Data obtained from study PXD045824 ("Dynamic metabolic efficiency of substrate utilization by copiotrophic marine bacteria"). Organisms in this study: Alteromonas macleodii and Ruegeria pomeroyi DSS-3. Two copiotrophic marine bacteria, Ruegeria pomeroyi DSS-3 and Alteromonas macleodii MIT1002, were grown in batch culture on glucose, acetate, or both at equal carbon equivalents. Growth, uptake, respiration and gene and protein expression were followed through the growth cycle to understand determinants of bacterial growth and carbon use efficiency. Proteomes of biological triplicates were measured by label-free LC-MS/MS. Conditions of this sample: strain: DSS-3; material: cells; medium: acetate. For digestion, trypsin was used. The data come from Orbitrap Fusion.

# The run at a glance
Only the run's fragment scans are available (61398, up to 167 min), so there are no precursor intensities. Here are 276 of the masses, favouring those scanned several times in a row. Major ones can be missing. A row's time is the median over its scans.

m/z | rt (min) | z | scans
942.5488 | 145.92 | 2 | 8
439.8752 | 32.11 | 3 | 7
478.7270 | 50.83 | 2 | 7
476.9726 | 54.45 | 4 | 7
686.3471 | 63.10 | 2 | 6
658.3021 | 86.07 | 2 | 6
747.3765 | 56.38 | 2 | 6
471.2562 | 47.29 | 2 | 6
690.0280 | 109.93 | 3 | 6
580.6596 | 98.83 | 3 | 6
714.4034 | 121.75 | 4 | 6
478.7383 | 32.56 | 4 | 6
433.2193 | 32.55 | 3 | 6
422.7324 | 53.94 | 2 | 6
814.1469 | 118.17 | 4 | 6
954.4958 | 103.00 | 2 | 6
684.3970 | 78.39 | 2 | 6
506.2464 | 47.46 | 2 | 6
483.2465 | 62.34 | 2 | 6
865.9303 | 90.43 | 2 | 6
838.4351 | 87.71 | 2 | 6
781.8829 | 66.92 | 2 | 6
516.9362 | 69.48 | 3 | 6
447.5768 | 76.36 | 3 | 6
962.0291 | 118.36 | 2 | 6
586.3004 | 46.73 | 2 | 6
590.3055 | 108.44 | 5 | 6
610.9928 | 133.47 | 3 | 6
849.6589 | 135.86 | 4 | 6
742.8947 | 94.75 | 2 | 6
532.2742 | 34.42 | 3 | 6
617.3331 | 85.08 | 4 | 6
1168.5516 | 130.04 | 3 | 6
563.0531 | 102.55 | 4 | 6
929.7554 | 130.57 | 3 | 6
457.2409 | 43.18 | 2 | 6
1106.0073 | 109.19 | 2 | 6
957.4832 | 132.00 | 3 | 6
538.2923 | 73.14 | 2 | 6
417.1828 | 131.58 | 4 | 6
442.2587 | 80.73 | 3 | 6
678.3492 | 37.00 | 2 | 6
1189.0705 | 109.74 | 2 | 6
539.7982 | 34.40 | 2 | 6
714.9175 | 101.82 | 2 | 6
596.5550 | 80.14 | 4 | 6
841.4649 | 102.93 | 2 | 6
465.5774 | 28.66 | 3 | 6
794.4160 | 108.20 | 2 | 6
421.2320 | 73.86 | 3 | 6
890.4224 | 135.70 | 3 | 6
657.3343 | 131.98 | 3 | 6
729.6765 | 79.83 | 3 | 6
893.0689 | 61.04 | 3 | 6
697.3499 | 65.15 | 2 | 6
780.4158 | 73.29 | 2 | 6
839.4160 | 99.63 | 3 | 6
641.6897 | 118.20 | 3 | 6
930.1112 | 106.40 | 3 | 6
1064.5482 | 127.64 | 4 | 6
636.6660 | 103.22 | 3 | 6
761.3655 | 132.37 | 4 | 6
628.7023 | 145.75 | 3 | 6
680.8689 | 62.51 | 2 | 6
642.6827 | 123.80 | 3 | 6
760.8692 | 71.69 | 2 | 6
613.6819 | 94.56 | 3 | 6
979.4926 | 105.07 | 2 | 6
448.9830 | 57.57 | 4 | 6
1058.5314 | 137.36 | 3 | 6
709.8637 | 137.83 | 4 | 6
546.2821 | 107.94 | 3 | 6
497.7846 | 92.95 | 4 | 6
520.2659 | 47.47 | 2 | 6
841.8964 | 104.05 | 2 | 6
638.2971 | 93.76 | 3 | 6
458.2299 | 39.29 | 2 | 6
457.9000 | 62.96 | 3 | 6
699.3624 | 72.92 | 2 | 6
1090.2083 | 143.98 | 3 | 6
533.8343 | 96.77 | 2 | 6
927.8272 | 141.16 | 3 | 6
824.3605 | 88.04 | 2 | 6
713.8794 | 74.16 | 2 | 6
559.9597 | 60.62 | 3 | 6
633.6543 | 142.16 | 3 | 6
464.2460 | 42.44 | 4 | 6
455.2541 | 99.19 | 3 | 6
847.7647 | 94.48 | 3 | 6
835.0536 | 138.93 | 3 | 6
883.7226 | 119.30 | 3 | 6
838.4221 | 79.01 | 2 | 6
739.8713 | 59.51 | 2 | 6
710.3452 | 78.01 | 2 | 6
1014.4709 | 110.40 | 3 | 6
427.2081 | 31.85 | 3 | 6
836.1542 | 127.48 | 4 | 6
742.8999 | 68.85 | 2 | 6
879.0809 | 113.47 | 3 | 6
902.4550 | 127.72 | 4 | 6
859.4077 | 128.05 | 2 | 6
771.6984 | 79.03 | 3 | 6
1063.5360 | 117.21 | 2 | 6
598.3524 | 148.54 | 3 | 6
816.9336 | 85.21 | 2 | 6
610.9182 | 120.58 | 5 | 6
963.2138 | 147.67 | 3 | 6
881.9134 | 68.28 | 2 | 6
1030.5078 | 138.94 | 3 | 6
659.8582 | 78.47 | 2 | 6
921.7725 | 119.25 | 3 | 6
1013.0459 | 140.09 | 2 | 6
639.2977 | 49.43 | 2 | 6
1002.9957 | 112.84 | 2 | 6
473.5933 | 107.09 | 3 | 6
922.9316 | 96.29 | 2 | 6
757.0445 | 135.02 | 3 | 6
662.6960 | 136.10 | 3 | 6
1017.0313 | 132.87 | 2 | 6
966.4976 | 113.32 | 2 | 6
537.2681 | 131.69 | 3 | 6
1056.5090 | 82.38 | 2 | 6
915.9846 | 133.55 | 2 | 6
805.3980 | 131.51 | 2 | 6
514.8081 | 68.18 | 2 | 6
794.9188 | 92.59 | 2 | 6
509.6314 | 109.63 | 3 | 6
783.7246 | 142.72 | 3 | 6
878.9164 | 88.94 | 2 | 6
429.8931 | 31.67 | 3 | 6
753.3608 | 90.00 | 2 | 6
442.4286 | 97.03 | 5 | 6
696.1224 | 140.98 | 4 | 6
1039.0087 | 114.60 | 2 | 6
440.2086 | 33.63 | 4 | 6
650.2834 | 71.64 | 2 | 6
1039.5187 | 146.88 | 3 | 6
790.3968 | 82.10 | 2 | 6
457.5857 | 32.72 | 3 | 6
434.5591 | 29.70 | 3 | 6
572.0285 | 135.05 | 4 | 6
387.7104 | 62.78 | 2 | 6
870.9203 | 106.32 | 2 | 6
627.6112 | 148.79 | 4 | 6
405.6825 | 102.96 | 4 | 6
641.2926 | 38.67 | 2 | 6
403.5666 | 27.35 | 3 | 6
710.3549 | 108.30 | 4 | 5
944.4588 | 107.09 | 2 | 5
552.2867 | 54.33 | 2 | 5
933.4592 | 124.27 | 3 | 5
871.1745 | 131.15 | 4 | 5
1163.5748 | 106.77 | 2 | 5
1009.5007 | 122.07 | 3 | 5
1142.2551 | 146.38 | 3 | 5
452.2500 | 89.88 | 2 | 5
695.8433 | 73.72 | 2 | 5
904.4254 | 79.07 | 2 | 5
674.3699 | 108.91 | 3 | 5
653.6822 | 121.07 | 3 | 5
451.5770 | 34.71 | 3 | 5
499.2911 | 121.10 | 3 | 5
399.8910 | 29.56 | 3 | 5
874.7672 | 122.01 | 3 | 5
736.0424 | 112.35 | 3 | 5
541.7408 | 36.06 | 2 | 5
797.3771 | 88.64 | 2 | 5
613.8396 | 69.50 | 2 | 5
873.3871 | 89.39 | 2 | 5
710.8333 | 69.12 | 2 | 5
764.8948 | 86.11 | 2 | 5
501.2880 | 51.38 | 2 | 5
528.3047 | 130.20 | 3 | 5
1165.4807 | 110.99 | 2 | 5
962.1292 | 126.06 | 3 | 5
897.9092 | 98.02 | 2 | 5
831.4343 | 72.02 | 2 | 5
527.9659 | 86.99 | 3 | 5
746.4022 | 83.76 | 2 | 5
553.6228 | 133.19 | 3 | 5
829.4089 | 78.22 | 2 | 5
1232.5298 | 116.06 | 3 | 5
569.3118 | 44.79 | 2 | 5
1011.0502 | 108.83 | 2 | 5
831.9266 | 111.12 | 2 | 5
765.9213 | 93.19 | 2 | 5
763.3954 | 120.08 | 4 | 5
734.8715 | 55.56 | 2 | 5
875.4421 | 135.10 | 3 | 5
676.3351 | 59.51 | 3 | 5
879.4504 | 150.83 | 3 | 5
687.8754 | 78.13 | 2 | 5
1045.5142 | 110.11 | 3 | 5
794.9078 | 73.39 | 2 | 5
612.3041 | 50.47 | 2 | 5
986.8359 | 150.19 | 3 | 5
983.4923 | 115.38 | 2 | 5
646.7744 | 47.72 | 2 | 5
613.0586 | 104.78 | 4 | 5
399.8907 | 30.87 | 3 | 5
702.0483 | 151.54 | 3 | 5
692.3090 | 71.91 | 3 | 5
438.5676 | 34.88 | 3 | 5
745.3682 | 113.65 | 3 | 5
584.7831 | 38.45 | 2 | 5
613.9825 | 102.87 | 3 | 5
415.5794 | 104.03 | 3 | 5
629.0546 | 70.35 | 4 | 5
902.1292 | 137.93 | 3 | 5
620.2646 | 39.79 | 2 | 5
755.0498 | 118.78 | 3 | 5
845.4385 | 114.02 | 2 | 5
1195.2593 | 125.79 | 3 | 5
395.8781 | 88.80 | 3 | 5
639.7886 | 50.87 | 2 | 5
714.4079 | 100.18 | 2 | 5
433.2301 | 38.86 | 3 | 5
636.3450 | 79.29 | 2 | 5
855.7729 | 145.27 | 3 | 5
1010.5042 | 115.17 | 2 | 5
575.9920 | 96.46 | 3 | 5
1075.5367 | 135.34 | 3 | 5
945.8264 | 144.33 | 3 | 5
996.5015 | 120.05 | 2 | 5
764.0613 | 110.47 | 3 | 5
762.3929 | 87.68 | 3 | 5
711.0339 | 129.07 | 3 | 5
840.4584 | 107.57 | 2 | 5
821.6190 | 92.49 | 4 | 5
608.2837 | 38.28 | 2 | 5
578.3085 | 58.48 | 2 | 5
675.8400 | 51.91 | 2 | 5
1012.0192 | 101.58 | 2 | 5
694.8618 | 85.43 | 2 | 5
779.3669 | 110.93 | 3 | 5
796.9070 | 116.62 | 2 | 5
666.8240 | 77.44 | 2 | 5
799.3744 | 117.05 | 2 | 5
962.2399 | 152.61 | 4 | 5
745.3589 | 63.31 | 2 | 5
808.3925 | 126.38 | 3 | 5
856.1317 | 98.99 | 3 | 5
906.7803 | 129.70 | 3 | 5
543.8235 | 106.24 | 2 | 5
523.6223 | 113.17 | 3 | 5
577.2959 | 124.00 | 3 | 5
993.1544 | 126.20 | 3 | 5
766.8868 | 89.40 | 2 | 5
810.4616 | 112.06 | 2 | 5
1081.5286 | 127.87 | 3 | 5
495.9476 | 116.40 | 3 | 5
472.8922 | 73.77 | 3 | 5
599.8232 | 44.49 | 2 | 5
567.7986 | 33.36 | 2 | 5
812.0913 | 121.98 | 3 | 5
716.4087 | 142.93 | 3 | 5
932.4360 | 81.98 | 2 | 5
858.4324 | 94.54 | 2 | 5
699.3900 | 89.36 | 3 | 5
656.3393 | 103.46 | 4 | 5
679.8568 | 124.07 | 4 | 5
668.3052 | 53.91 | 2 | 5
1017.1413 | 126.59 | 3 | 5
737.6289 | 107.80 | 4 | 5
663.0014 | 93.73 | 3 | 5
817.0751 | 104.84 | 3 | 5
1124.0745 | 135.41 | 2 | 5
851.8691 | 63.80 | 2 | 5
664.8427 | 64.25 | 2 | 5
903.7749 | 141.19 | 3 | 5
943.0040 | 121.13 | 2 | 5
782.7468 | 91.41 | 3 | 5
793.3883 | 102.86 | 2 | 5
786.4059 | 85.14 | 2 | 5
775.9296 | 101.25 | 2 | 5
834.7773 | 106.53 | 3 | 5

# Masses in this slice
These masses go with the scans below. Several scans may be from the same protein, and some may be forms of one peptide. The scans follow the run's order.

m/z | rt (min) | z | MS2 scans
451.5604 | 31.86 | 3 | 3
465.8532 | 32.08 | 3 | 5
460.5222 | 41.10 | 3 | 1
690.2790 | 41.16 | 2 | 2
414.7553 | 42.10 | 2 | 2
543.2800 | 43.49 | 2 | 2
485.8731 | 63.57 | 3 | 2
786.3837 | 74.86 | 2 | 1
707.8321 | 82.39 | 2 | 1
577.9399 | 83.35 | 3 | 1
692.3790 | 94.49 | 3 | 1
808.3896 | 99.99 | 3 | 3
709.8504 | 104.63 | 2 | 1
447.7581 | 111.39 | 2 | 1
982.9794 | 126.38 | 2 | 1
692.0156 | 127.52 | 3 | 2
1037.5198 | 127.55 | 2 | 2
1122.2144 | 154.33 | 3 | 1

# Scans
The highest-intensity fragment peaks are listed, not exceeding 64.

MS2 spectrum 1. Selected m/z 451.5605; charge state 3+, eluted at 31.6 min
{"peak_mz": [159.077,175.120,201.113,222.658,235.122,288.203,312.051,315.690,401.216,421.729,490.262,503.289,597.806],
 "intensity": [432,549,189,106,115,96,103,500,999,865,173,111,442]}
What each peak is:
159.077	b2
175.120	y1
222.658	y3++
235.122	internal HP
288.203	y2
315.690	y5++
421.729	y7++
490.262	y8++
597.806	y10++
Top candidate: SASQHPDADRLR
Posterior probability: 99%
Lower-ranked matches: -
From: Phenylalanine--tRNA ligase beta subunit (pheT, Q5LMS3)

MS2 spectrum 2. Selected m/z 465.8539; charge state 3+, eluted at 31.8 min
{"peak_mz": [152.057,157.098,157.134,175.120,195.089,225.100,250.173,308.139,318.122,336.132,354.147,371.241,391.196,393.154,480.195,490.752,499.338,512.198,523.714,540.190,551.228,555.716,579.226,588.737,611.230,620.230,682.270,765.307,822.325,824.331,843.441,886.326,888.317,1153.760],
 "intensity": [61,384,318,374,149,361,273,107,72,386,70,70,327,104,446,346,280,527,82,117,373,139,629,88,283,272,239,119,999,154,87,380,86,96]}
What each peak is:
157.098	b2
175.120	y1
391.196	y3
480.195	y8-CH4SO++
512.198	y8++
523.714	y9-CH4SO++
551.228	y4
555.716	y9++
611.230	b11++
620.230	y10++
682.270	y5
765.307	y6-CH4SO
822.325	y7-CH4SO
886.326	y7
Top candidate: GVESHGM[+15.9949]MC[+57.0215]SER
Posterior probability: 95%
Lower-ranked matches: -
From: Phenylalanine--tRNA ligase beta subunit (pheT, Q5LMS3)

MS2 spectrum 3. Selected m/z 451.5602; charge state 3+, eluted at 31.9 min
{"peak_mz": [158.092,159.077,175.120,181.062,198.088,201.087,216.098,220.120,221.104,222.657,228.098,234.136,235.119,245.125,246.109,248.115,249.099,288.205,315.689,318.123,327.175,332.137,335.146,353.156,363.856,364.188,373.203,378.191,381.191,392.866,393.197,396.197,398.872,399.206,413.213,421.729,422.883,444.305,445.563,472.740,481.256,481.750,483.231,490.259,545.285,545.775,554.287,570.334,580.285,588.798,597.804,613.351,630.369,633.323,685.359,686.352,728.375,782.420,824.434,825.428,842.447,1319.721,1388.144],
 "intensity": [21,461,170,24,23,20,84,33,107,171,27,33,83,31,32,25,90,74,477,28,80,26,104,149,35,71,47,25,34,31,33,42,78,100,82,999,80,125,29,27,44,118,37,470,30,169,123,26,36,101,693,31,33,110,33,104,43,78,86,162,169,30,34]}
Same precursor as scan 1 and at about the same time. Shared peaks include scan 1's b2, y1, y2, y3++, y5++, y7++, y8++ and y10++.
What each peak is:
158.092	y1-NH3
159.077	b2
175.120	y1
198.088	internal SQ-H2O
216.098	internal SQ
222.657	y3++
228.098	b3-H2O
235.119	internal HP
246.109	b3
288.205	y2
315.689	y5++
353.156	b7-H2O++
373.203	y6++
398.872	y10+++
399.206	y10+++ isotope
413.213	y7-NH3++
421.729	y7++
444.305	y3
445.563	parent-H2O+++
481.256	y8-H2O++
481.750	y8-NH3++
490.259	y8++
545.285	y9-H2O++
545.775	y9-NH3++
554.287	y9++
588.798	y10-H2O++
597.804	y10++
630.369	y5
633.323	y11++
728.375	y6-NH3
824.434	y7-H2O
825.428	y7-NH3
842.447	y7
Top candidate: SASQHPDADRLR
Posterior probability: 99%
Lower-ranked matches: -
From: Phenylalanine--tRNA ligase beta subunit (pheT, Q5LMS3)

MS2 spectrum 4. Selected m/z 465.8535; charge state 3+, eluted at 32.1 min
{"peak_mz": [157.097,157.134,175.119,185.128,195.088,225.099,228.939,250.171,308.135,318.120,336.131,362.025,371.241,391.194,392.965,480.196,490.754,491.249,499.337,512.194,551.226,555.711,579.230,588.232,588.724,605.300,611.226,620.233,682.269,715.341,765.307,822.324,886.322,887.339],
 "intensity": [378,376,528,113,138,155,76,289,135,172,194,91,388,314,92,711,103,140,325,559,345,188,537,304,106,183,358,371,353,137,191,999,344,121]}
The same precursor as scan 2 and at about the same time. Shared peaks include that scan's y1, y3, y4, y5, y7, y8++, y9++ and y10++.
What each peak is:
157.097	b2
175.119	y1
391.194	y3
480.196	y8-CH4SO++
512.194	y8++
551.226	y4
555.711	y9++
588.232	y10-CH4SO++
611.226	b11++
620.233	y10++
682.269	y5
765.307	y6-CH4SO
822.324	y7-CH4SO
886.322	y7
Top candidate: GVESHGM[+15.9949]MC[+57.0215]SER
Posterior probability: 98%
Lower-ranked matches: -
From: Phenylalanine--tRNA ligase beta subunit (pheT, Q5LMS3)

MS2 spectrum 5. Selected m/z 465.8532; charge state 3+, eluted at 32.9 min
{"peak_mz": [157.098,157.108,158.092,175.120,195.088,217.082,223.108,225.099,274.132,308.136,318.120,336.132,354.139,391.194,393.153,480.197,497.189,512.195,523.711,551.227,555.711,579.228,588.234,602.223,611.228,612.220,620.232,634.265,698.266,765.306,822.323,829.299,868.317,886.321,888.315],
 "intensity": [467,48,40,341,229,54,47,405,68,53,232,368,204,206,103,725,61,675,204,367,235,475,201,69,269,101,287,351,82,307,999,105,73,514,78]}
Same precursor as scan 4. A modification may sit on another residue here, which would move the fragments between the two sites. Recurring here: scan 4's b11++, y1, y3, y4, y7, y8++, y9++ and y10++.
What each peak is:
157.098	b2
157.108	y1-H2O
158.092	y1-NH3
175.120	y1
195.088	internal HG
217.082	internal ES
225.099	internal SH
336.132	internal ESH-H2O
354.139	internal ESH
391.194	y3
480.197	y8-CH4SO++
512.195	y8++
523.711	y9-CH4SO++
551.227	y4
555.711	y9++
588.234	y10-CH4SO++
602.223	b11-H2O++
611.228	b11++
620.232	y10++
634.265	y5-CH4SO
698.266	y5
765.306	y6-CH4SO
822.323	y7-CH4SO
829.299	y6
868.317	y7-H2O
886.321	y7
Top candidate: GVESHGMM[+15.9949]C[+57.0215]SER
Posterior probability: 90%
Lower-ranked matches: GVESHGM[+15.9949]MC[+57.0215]SER (prob. 10%)
These differ only in where the modification sits.
From: Phenylalanine--tRNA ligase beta subunit (pheT, Q5LMS3)

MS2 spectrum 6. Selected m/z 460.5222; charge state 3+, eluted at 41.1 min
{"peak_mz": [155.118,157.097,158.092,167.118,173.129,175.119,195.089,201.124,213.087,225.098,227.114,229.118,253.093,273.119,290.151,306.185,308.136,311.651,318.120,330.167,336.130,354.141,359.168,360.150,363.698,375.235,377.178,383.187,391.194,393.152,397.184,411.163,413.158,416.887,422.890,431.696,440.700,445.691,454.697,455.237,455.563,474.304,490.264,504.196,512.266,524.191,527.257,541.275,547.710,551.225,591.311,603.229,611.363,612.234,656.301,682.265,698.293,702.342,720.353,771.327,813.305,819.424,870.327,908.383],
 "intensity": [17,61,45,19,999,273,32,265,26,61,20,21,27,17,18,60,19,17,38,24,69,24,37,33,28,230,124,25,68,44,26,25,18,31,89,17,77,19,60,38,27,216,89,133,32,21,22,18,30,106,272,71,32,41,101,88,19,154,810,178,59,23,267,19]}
Against scan 5, this peptide measures about 15.99 Da lighter. Shared peaks include scan 5's b2, y1, y3 and y4. Moved by the same mass, divided by the ion's charge: scan 5's b11++ to 603.229, y5 to 682.265, y6 to 813.305, y7 to 870.327, y8++ to 504.196.
What each peak is:
157.097	b2
158.092	y1-NH3
175.119	y1
336.130	internal ESH-H2O
354.141	internal ESH
391.194	y3
411.163	internal ESHG
413.158	internal SHGM
504.196	y8++
547.710	y9++
551.225	y4
603.229	b11++
612.234	y10++
682.265	y5
698.293	b7
813.305	y6
870.327	y7
Top candidate: GVESHGMMC[+57.0215]SER
Posterior probability: 99%
Lower-ranked matches: -
From: Phenylalanine--tRNA ligase beta subunit (pheT, Q5LMS3)
Looks chimeric with: TVETLSDR, 2+, precursor 460.74. Ions: b2 201.124, b3 330.167, y3 377.178, y4 490.264, y5 591.311, y6 720.353, y7 819.424

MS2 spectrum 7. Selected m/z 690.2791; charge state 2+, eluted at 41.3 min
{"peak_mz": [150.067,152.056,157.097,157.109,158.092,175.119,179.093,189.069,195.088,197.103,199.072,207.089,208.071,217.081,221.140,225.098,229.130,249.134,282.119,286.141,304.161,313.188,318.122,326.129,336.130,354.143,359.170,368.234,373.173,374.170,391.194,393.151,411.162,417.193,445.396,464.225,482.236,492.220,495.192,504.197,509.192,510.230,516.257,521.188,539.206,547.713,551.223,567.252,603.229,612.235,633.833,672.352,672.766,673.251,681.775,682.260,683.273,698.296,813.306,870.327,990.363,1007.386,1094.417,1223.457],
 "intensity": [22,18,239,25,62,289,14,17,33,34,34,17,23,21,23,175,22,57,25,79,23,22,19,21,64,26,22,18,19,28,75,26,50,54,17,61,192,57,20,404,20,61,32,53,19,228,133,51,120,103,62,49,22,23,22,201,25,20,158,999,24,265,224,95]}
Same neutral mass as scan 6, in a different charge state and at about the same time. Shared peaks include scan 6's y3, y4, y5, y6, y7, y8++, y9++ and y10++.
What each peak is:
157.097	b2
157.109	y1-H2O
158.092	y1-NH3
175.119	y1
189.069	internal GM
195.088	internal HG
197.103	internal SH-CO
199.072	internal ES-H2O
207.089	internal SH-H2O
217.081	internal ES
225.098	internal SH
282.119	internal SHG
286.141	b3
304.161	y2
326.129	internal HGM
336.130	internal ESH-H2O
354.143	internal ESH
373.173	b4
374.170	y3-NH3
391.194	y3
411.162	internal ESHG
482.236	a5
492.220	b5-H2O
504.197	y8++
510.230	b5
547.713	y9++
551.223	y4
567.252	b6
603.229	b11++
612.235	y10++
682.260	y5
698.296	b7
813.306	y6
870.327	y7
990.363	y8-NH3
1007.386	y8
1094.417	y9
1223.457	y10
Top candidate: GVESHGMMC[+57.0215]SER
Posterior probability: 99%
Lower-ranked matches: -
From: Phenylalanine--tRNA ligase beta subunit (pheT, Q5LMS3)

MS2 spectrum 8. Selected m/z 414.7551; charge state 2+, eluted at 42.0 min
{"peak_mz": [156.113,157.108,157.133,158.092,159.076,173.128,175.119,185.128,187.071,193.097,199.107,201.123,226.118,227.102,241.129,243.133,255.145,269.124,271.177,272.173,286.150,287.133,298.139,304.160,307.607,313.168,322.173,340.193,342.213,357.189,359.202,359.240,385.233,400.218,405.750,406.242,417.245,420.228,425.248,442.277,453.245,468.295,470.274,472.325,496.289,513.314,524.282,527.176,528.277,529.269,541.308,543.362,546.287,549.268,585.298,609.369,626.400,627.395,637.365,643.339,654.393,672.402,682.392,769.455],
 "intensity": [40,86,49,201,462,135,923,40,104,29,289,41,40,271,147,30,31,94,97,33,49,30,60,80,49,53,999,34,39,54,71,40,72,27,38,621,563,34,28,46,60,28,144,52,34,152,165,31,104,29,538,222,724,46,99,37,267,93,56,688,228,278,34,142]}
What each peak is:
157.108	y1-H2O
158.092	y1-NH3
175.119	y1
269.124	b2-NH3
271.177	y2-NH3
286.150	b2
342.213	y3-NH3
357.189	b3
359.240	y3
405.750	parent-H2O++
406.242	parent-NH3++
442.277	a4
453.245	b4-NH3
470.274	b4
472.325	y4
513.314	a5
524.282	b5-NH3
541.308	b5
543.362	y5
626.400	a6
637.365	b6-NH3
654.393	b6
672.402	y6
Top candidate: REALAIR
Posterior probability: 50%
Lower-ranked matches: REALALR (prob. 50%)
The sequence fits with Ile and with Leu.
From: a variant or close relative of Phenylalanine--tRNA ligase beta subunit (pheT, Q5LMS3)

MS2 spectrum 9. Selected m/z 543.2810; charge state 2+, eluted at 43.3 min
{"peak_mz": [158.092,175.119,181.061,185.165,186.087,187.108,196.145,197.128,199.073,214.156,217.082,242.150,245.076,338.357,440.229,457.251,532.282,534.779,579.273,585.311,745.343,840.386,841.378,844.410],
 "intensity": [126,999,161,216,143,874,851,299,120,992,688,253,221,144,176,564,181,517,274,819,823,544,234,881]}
What each peak is:
158.092	y1-NH3
175.119	y1
186.087	internal NA
214.156	a2
242.150	b2
440.229	y4-NH3
457.251	y4
585.311	y6
745.343	y7
844.410	y8
Top candidate: QIVC[+57.0215]GAPNAR
Posterior probability: 99%
Lower-ranked matches: -
From: Phenylalanine--tRNA ligase beta subunit (pheT, Q5LMS3)

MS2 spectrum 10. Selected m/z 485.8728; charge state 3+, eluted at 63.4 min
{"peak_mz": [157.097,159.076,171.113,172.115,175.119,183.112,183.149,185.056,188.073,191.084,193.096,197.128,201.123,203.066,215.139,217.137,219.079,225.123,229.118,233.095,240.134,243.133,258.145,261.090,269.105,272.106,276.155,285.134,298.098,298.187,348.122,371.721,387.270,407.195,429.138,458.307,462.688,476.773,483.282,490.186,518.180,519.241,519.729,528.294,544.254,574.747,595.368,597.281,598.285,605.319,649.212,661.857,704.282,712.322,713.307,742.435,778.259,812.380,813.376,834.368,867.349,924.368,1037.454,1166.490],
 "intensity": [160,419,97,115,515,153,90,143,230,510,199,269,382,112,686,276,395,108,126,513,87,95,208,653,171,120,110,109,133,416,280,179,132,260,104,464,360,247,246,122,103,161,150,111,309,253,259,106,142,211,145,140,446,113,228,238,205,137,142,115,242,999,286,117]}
What each peak is:
159.076	b2
258.145	y2-H2O
272.106	b3-H2O
276.155	y2
348.122	internal SME
407.195	y3
429.138	internal C[+57.0215]HM
462.688	y7++
518.180	internal GYC[+57.0215]H
544.254	y4
574.747	y9-H2O++
704.282	y5
867.349	y6
924.368	y7
1037.454	y8
1166.490	y9
Top candidate: ASMEIGYC[+57.0215]HMEK
Posterior probability: 99%
Lower-ranked matches: -
From: Cyclase, putative (SPO0835, Q5LV67)

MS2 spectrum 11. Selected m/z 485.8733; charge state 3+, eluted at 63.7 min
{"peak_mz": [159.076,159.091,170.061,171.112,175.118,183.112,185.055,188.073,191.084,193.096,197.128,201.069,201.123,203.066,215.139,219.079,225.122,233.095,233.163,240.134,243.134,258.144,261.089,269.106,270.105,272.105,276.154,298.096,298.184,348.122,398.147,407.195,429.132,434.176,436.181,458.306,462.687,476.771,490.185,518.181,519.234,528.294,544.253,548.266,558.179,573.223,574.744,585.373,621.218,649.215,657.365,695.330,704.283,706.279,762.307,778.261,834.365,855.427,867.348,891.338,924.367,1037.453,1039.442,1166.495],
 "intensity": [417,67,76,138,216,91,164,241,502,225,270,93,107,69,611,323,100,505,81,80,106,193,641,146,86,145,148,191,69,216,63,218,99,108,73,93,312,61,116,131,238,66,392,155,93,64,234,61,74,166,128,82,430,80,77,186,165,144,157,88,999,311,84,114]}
The same precursor as scan 10 and at about the same time. Recurring here: that scan's y3, y4, y5, y6, y7, y7++, y8 and y9.
What each peak is:
159.076	b2
258.144	y2-H2O
272.105	b3-H2O
276.154	y2
348.122	internal SME
398.147	internal HME
407.195	y3
434.176	y6++
462.687	y7++
518.181	internal GYC[+57.0215]H
519.234	y8++
544.253	y4
558.179	internal C[+57.0215]HME
574.744	y9-H2O++
704.283	y5
867.348	y6
924.367	y7
1037.453	y8
1166.495	y9
Top candidate: ASMEIGYC[+57.0215]HMEK
Posterior probability: 99%
Lower-ranked matches: -
From: Cyclase, putative (SPO0835, Q5LV67)

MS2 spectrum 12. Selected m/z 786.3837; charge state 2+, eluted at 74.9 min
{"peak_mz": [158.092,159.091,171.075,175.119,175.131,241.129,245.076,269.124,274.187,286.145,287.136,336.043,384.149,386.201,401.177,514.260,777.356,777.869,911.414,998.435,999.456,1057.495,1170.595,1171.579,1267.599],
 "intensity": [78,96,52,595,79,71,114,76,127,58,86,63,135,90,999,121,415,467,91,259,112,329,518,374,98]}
What each peak is:
158.092	y1-NH3
159.091	Imm-W
175.119	y1
245.076	internal ED
269.124	b2-NH3
287.136	y2-NH3
384.149	b3-NH3
386.201	y3-NH3
401.177	b3
514.260	b4
777.356	parent-NH3++
911.414	b9
1057.495	y10
1170.595	y11
1267.599	b12
Top candidate: REDLPGGEGWAVER with an M+1 precursor
Posterior probability: 90%
Lower-ranked matches: -
From: Cyclase, putative (SPO0835, Q5LV67)

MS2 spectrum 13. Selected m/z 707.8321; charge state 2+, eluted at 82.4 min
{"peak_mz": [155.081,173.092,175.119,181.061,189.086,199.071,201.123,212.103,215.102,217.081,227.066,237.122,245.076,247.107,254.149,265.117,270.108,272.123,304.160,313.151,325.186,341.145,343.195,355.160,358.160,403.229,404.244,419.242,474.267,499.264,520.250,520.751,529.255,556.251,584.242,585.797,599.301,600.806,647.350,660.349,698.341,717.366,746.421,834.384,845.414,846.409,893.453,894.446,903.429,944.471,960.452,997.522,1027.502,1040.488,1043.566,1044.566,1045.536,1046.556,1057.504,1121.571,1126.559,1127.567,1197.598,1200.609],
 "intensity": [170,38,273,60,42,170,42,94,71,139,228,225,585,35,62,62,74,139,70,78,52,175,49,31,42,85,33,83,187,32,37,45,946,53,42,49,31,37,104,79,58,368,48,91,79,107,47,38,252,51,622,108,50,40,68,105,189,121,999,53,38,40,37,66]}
What each peak is:
155.081	internal PG
175.119	y1
212.103	internal PGG
217.081	a2
227.066	b2-H2O
245.076	b2
304.160	y2
325.186	internal LPGG
341.145	internal PGGE
358.160	b3
403.229	y3
474.267	y4
520.250	y10-H2O++
520.751	y10-H2O++ isotope
529.255	y10++
584.242	internal PGGEGW
585.797	y11++
660.349	y5
717.366	y6
846.409	y7
903.429	y8
960.452	y9
1057.504	y10
Top candidate: EDLPGGEGWAVER
Posterior probability: 99%
Lower-ranked matches: -
From: Cyclase, putative (SPO0835, Q5LV67)

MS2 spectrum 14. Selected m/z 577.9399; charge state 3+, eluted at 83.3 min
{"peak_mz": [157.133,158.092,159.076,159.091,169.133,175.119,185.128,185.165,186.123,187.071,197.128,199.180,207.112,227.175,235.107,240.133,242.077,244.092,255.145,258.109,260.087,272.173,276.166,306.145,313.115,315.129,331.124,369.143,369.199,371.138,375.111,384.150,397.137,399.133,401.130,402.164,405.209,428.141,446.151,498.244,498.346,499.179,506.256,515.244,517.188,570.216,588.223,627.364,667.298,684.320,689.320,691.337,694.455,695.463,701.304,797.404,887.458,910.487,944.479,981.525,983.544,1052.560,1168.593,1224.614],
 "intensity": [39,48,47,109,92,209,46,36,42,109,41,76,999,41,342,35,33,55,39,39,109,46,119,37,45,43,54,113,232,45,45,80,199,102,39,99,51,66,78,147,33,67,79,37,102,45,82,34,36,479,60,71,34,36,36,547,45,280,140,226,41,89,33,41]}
What each peak is:
157.133	internal AI-CO
158.092	y1-NH3
159.076	internal AD-CO
159.091	Imm-W
175.119	y1
185.128	internal AI
187.071	internal AD
199.180	internal II-CO
207.112	a2
227.175	internal II
235.107	b2
242.077	internal DSG-H2O
244.092	internal GDA
258.109	internal DAA
260.087	internal DSG
306.145	b3
315.129	internal GDAA
331.124	internal ADSG
369.199	y3
375.111	internal DSGD
498.244	y4
667.298	y5-NH3
684.320	y5
797.404	y6
910.487	y7
981.525	y8
1052.560	y9
1224.614	y11
Top candidate: AYADSGDAAIIWEGHR
Posterior probability: 99%
Lower-ranked matches: -
From: Cyclase, putative (SPO0835, Q5LV67)

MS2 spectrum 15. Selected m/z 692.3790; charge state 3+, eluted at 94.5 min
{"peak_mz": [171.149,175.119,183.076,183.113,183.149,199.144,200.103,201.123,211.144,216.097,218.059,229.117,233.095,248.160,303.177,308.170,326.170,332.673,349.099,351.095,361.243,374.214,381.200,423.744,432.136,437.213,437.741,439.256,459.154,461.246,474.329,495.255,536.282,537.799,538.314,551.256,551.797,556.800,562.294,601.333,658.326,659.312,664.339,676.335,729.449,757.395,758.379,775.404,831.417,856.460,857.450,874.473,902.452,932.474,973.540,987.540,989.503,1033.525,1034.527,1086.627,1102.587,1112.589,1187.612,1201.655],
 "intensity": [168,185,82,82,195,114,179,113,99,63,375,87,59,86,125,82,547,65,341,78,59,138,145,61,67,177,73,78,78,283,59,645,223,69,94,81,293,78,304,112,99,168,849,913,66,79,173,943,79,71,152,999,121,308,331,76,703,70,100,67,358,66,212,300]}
What each peak is:
171.149	internal VV-CO
175.119	y1
183.149	internal PL-CO
199.144	internal VV
200.103	internal AGA
201.123	internal EV-CO
211.144	internal PL
216.097	internal NT
229.117	internal EV
303.177	y3
308.170	b3
326.170	internal PLD
332.673	b6++
374.214	y4
381.200	b7++
437.213	b4
437.741	b8++
439.256	internal PLDI
461.246	y5
495.255	b9++
536.282	b5
551.797	b10++
562.294	y6
601.333	b11++
658.326	y7-H2O
659.312	y7-NH3
664.339	b6
676.335	y7
757.395	y8-H2O
758.379	y8-NH3
775.404	y8
856.460	b8-H2O
857.450	b8-NH3
874.473	b8
973.540	y10
989.503	b9
1086.627	y11
1102.587	b10
1201.655	b11
Top candidate: IGHEVQPLDIVVVNTSAGAR
Posterior probability: 99%
Lower-ranked matches: -
From: Cyclase, putative (SPO0835, Q5LV67)
Looks chimeric with: C[+57.0215]GMTPDMDLLTK, 2+, precursor 691.31. Ions: b2 218.059, y2 248.160, b3 349.099, y3 361.243, y4 474.329, y8 932.474, y9 1033.525

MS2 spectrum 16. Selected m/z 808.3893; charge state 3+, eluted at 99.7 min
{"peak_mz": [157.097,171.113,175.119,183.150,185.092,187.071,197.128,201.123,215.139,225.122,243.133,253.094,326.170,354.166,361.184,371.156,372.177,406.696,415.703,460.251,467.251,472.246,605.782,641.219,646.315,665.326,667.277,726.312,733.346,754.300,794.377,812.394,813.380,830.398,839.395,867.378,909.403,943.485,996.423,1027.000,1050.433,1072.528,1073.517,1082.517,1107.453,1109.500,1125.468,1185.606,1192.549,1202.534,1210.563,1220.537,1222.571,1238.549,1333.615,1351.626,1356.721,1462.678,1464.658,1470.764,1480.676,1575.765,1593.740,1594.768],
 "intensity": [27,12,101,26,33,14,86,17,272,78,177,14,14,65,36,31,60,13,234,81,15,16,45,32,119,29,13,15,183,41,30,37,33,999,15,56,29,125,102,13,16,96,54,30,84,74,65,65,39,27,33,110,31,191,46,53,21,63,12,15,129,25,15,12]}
What each peak is:
157.097	internal VG
171.113	internal GI
175.119	y1
185.092	internal PS
187.071	internal GE
201.123	internal LS
215.139	a2
225.122	b2-H2O
243.133	b2
253.094	internal HD
354.166	b3-H2O
361.184	y3
371.156	internal PSGE
372.177	b3
406.696	y8-H2O++
415.703	y8++
460.251	y4
467.251	b4-H2O
472.246	y9++
646.315	y6
733.346	y7
812.394	y8-H2O
813.380	y8-NH3
830.398	y8
943.485	y9
1050.433	b9-H2O
1072.528	y10
1107.453	b10-H2O
1125.468	b10
1185.606	y11
1210.563	a11
1220.537	b11-H2O
1238.549	b11
1333.615	b12-H2O
1351.626	b12
1462.678	b13-H2O
1480.676	b13
1575.765	b14-H2O
Top candidate: ELELSDEHDGIIELPSGEVGER
Posterior probability: 99%
Lower-ranked matches: -
From: Phenylalanine--tRNA ligase beta subunit (pheT, Q5LMS3)

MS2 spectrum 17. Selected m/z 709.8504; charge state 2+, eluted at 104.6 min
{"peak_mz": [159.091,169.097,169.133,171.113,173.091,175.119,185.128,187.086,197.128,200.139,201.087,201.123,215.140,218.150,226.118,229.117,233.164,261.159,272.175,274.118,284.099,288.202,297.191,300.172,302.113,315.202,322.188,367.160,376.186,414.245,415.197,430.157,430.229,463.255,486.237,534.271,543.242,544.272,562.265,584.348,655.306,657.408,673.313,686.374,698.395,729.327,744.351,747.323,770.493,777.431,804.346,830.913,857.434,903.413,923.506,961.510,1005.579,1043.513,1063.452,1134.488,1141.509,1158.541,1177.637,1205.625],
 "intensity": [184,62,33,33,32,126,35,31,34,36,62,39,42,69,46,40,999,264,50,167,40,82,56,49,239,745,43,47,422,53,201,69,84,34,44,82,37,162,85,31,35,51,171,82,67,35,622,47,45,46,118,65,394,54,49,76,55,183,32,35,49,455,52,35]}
What each peak is:
159.091	Imm-W
169.097	internal PA
173.091	internal AE-CO
185.128	internal LA
200.139	y2-H2O
201.087	internal AE
201.123	y2-NH3
218.150	y2
229.117	internal ID
233.164	a2
261.159	b2
272.175	internal WL-CO
274.118	internal DW-CO
297.191	y3-H2O
300.172	internal WL
302.113	internal DW
315.202	y3
376.186	b3
415.197	internal IDW
430.157	internal AEND
430.229	y4
486.237	internal DWLA
534.271	a4
544.272	y5
562.265	b4
655.306	y6-H2O
673.313	y6
744.351	y7
857.434	y8
1043.513	y9
1141.509	y10-NH3
1158.541	y10
Top candidate: FIDWLAENDPAK
Posterior probability: 99%
Lower-ranked matches: -
From: Phenylalanine--tRNA ligase beta subunit (pheT, Q5LMS3)

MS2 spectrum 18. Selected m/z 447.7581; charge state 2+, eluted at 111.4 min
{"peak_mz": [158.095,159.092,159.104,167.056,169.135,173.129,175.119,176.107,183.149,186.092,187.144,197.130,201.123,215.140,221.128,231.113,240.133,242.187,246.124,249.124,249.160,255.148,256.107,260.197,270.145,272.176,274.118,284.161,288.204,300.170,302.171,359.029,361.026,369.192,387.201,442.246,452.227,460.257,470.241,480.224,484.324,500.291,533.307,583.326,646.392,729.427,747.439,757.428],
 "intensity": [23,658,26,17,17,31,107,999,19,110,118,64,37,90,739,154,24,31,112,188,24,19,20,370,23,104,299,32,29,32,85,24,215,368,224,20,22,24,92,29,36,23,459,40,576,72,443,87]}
What each peak is:
159.092	Imm-W
173.129	internal LS-CO
187.144	internal TL-CO
197.130	internal TL-H2O
201.123	internal LS
215.140	internal TL
221.128	a2
231.113	b2-H2O
242.187	y2-H2O
246.124	internal SW-CO
249.124	b2
256.107	internal SW-H2O
260.197	y2
272.176	internal WL-CO
274.118	internal SW
284.161	internal TLS-H2O
300.170	internal WL
302.171	internal TLS
369.192	internal LSW-H2O
387.201	internal LSW
533.307	y4
646.392	y5
729.427	y6-H2O
747.439	y6
Top candidate: FTLSWLK
Posterior probability: 75%
Lower-ranked matches: anything else (prob. 25%)
From: Phenylalanine--tRNA ligase beta subunit (pheT, Q5LMS3), if the peptide is right

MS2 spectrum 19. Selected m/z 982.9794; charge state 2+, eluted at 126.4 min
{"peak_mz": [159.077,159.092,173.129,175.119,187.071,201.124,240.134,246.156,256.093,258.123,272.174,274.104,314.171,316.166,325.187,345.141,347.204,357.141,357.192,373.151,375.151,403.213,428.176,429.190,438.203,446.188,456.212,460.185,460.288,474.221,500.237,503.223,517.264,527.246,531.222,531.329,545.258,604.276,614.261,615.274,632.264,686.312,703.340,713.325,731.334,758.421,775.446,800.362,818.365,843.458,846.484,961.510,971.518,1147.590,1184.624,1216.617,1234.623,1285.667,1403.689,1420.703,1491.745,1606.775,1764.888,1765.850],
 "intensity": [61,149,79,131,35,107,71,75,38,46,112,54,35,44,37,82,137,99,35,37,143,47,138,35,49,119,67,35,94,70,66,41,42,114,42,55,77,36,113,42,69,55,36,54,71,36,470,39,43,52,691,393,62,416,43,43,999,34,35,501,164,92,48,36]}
What each peak is:
159.077	internal TG
159.092	Imm-W
173.129	a2
175.119	y1
187.071	internal DA
201.124	b2
240.134	b3-H2O
246.156	y2
256.093	internal GTD-H2O
258.123	internal AW
274.104	internal GTD
316.166	internal APF
345.141	internal GTDA
347.204	y3
373.151	internal DAW
375.151	internal TGTD
456.212	b5-H2O
460.185	internal DAWS
460.288	y4
474.221	b5
517.264	a6
527.246	b6-H2O
531.329	y5
545.258	b6
703.340	a7
713.325	b7-H2O
731.334	b7
758.421	y7-NH3
775.446	y7
800.362	b8-H2O
818.365	b8
846.484	y8
961.510	y9
1147.590	y10
1216.617	y11-H2O
1234.623	y11
1420.703	y12
1491.745	y13
1606.775	y14
Top candidate: VTGTDAWSWDAPFALTAR
Posterior probability: 99%
Lower-ranked matches: -
From: Cyclase, putative (SPO0835, Q5LV67)

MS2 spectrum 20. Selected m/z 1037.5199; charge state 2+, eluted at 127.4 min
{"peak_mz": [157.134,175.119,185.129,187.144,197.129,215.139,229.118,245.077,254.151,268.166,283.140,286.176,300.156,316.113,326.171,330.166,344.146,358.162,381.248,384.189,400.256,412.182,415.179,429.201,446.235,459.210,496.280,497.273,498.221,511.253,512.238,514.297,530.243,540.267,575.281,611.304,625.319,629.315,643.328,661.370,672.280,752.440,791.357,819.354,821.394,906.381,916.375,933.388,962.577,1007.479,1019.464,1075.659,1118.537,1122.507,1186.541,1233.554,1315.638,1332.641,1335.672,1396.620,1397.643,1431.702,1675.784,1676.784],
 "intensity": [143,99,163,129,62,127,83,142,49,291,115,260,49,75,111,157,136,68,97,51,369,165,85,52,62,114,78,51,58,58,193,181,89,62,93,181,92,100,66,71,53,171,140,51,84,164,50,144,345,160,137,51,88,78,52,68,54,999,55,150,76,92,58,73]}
What each peak is:
157.134	a2
185.129	b2
187.144	internal IT-CO
197.129	internal VP
215.139	internal IT
229.118	internal ID
245.077	internal DE
254.151	internal PGV
268.166	b3-H2O
286.176	b3
326.171	internal EVP
330.166	internal TID
344.146	internal DEV
358.162	internal IDE
381.248	b4-H2O
400.256	y4
459.210	internal TIDE
496.280	b5-H2O
497.273	y5-NH3
625.319	b6-H2O
643.328	b6
661.370	y6
672.280	internal PLDWC[+57.0215]
819.354	internal PLDWC[+57.0215]F
821.394	y7
1007.479	y8
1122.507	y9
1332.641	y11
1431.702	y12
1675.784	y14
1676.784	y14 isotope
Top candidate: AITIDEVPLDWC[+57.0215]FNPGVK
Posterior probability: 99%
Lower-ranked matches: -
From: Cyclase, putative (SPO0835, Q5LV67)
Looks chimeric with: ATLEMALM[+15.9949]GDGVPANEVYDVLDTDEGVDR, 3+, precursor 1037.81. Ions: y1 175.119, y4 446.235, y5 575.281, y7 791.357, y8 906.381, y9 1019.464, y10 1118.537, y11 1233.554, y12 1396.620

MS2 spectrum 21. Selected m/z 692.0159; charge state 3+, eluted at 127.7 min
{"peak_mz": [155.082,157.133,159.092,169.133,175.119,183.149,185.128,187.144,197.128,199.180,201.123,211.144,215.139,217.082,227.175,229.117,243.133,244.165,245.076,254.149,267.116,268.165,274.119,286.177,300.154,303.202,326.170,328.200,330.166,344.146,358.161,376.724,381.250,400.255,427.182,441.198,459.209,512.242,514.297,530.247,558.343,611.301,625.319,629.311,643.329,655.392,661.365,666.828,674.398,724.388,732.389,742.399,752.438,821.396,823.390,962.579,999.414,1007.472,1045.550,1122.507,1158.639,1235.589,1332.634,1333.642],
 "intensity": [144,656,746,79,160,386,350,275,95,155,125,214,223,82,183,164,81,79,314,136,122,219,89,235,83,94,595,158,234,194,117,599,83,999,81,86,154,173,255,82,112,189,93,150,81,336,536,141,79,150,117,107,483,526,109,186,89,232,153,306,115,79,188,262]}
Same neutral mass as scan 20, in a different charge state and at about the same time. The peaks in common include scan 20's b3, b6, y4, y6, y7, y8, y9 and y11.
What each peak is:
155.082	internal PG
157.133	a2
159.092	Imm-W
169.133	internal VP-CO
183.149	internal PL-CO
185.128	b2
187.144	internal IT-CO
197.128	internal VP
201.123	internal ID-CO
211.144	internal PL
215.139	internal IT
217.082	internal DE-CO
229.117	internal ID
245.076	internal DE
254.149	internal PGV
268.165	b3-H2O
286.177	b3
303.202	y3
326.170	internal EVP
330.166	internal TID
344.146	internal DEV
358.161	internal IDE
381.250	b4-H2O
400.255	y4
441.198	internal DEVP
459.209	internal TIDE
625.319	b6-H2O
643.329	b6
661.365	y6
666.828	y11++
724.388	b7-H2O
742.399	b7
821.396	y7
1007.472	y8
1122.507	y9
1235.589	y10
1332.634	y11
1333.642	y11 isotope
Top candidate: AITIDEVPLDWC[+57.0215]FNPGVK
Posterior probability: 99%
Lower-ranked matches: -
From: Cyclase, putative (SPO0835, Q5LV67)

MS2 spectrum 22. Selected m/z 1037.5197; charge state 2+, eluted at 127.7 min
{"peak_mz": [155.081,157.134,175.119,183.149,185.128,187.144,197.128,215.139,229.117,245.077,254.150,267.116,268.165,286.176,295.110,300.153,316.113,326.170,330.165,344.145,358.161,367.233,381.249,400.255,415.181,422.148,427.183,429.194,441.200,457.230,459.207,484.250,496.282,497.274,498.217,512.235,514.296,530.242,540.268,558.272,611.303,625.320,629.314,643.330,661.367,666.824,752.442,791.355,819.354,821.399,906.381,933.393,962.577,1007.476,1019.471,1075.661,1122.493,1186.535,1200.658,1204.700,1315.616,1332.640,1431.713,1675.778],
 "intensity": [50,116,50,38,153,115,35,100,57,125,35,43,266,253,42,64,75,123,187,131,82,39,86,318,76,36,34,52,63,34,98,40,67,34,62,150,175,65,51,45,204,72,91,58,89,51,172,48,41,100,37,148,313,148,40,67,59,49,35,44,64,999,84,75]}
The same precursor as scan 20 and at about the same time. Recurring here: scan 20's y4, y6, y7, y8, y9, y11, y12 and y14.
What each peak is:
155.081	internal PG
157.134	a2
185.128	b2
187.144	internal IT-CO
197.128	internal VP
215.139	internal IT
229.117	internal ID
245.077	internal DE
254.150	internal PGV
268.165	b3-H2O
286.176	b3
326.170	internal EVP
330.165	internal TID
344.145	internal DEV
358.161	internal IDE
381.249	b4-H2O
400.255	y4
422.148	internal C[+57.0215]FN
441.200	internal DEVP
457.230	internal IDEV
459.207	internal TIDE
496.282	b5-H2O
497.274	y5-NH3
625.320	b6-H2O
643.330	b6
661.367	y6
666.824	y11++
819.354	internal PLDWC[+57.0215]F
821.399	y7
1007.476	y8
1122.493	y9
1315.616	y11-NH3
1332.640	y11
1431.713	y12
1675.778	y14
Top candidate: AITIDEVPLDWC[+57.0215]FNPGVK
Posterior probability: 99%
Lower-ranked matches: -
From: Cyclase, putative (SPO0835, Q5LV67)

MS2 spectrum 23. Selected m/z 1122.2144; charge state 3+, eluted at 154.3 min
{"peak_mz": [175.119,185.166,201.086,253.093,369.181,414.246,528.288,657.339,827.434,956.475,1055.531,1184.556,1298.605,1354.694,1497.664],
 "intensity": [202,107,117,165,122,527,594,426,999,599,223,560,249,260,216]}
What each peak is:
175.119	y1
201.086	internal AE
253.093	b2
414.246	y4
528.288	y5
827.434	y8
956.475	y9
1354.694	y13
1497.664	b14
Top candidate: DHLDTTASVDEIAEALTDLGLEVEGIENPAAR
Posterior probability: 90%
Lower-ranked matches: -
From: Phenylalanine--tRNA ligase beta subunit (pheT, Q5LMS3)

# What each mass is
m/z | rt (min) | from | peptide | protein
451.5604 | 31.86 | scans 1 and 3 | SASQHPDADRLR | pheT
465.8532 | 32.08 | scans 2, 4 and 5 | GVESHGM[+15.9949]MC[+57.0215]SER | pheT
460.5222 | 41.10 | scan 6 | GVESHGMMC[+57.0215]SER | pheT
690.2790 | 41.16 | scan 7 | GVESHGMMC[+57.0215]SER | pheT
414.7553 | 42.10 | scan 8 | REALAIR (I or L uncertain) | a variant or close relative of pheT
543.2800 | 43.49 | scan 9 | QIVC[+57.0215]GAPNAR | pheT
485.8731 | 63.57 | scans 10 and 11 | ASMEIGYC[+57.0215]HMEK | Cyclase, putative (Q5LV67)
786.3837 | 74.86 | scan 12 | REDLPGGEGWAVER with an M+1 precursor | Cyclase, putative (Q5LV67)
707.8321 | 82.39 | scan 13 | EDLPGGEGWAVER | Cyclase, putative (Q5LV67)
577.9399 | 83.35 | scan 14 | AYADSGDAAIIWEGHR | Cyclase, putative (Q5LV67)
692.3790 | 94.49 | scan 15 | IGHEVQPLDIVVVNTSAGAR | Cyclase, putative (Q5LV67)
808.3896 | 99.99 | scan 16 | ELELSDEHDGIIELPSGEVGER | pheT
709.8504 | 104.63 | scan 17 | FIDWLAENDPAK | pheT
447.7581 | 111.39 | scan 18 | FTLSWLK (uncertain) | pheT, if the peptide is right
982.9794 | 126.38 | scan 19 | VTGTDAWSWDAPFALTAR | Cyclase, putative (Q5LV67)
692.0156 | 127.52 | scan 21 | AITIDEVPLDWC[+57.0215]FNPGVK | Cyclase, putative (Q5LV67)
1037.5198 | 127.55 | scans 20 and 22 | AITIDEVPLDWC[+57.0215]FNPGVK | Cyclase, putative (Q5LV67)
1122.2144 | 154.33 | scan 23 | DHLDTTASVDEIAEALTDLGLEVEGIENPAAR | pheT

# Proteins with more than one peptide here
- Scans 1, 2, 3, 4, 5, 6, 7, 8, 9, 16, 17 and 23: 7 peptides of Phenylalanine--tRNA ligase beta subunit (pheT, Q5LMS3) or of its close relatives. Scan 18 may belong here too.
- Scans 10, 11, 12, 13, 14, 15, 19, 20, 21 and 22: 7 peptides of Cyclase, putative (SPO0835, Q5LV67). These scans cover residues 54-67, 94-111, 135-154 and 182-227 of its 264 residues.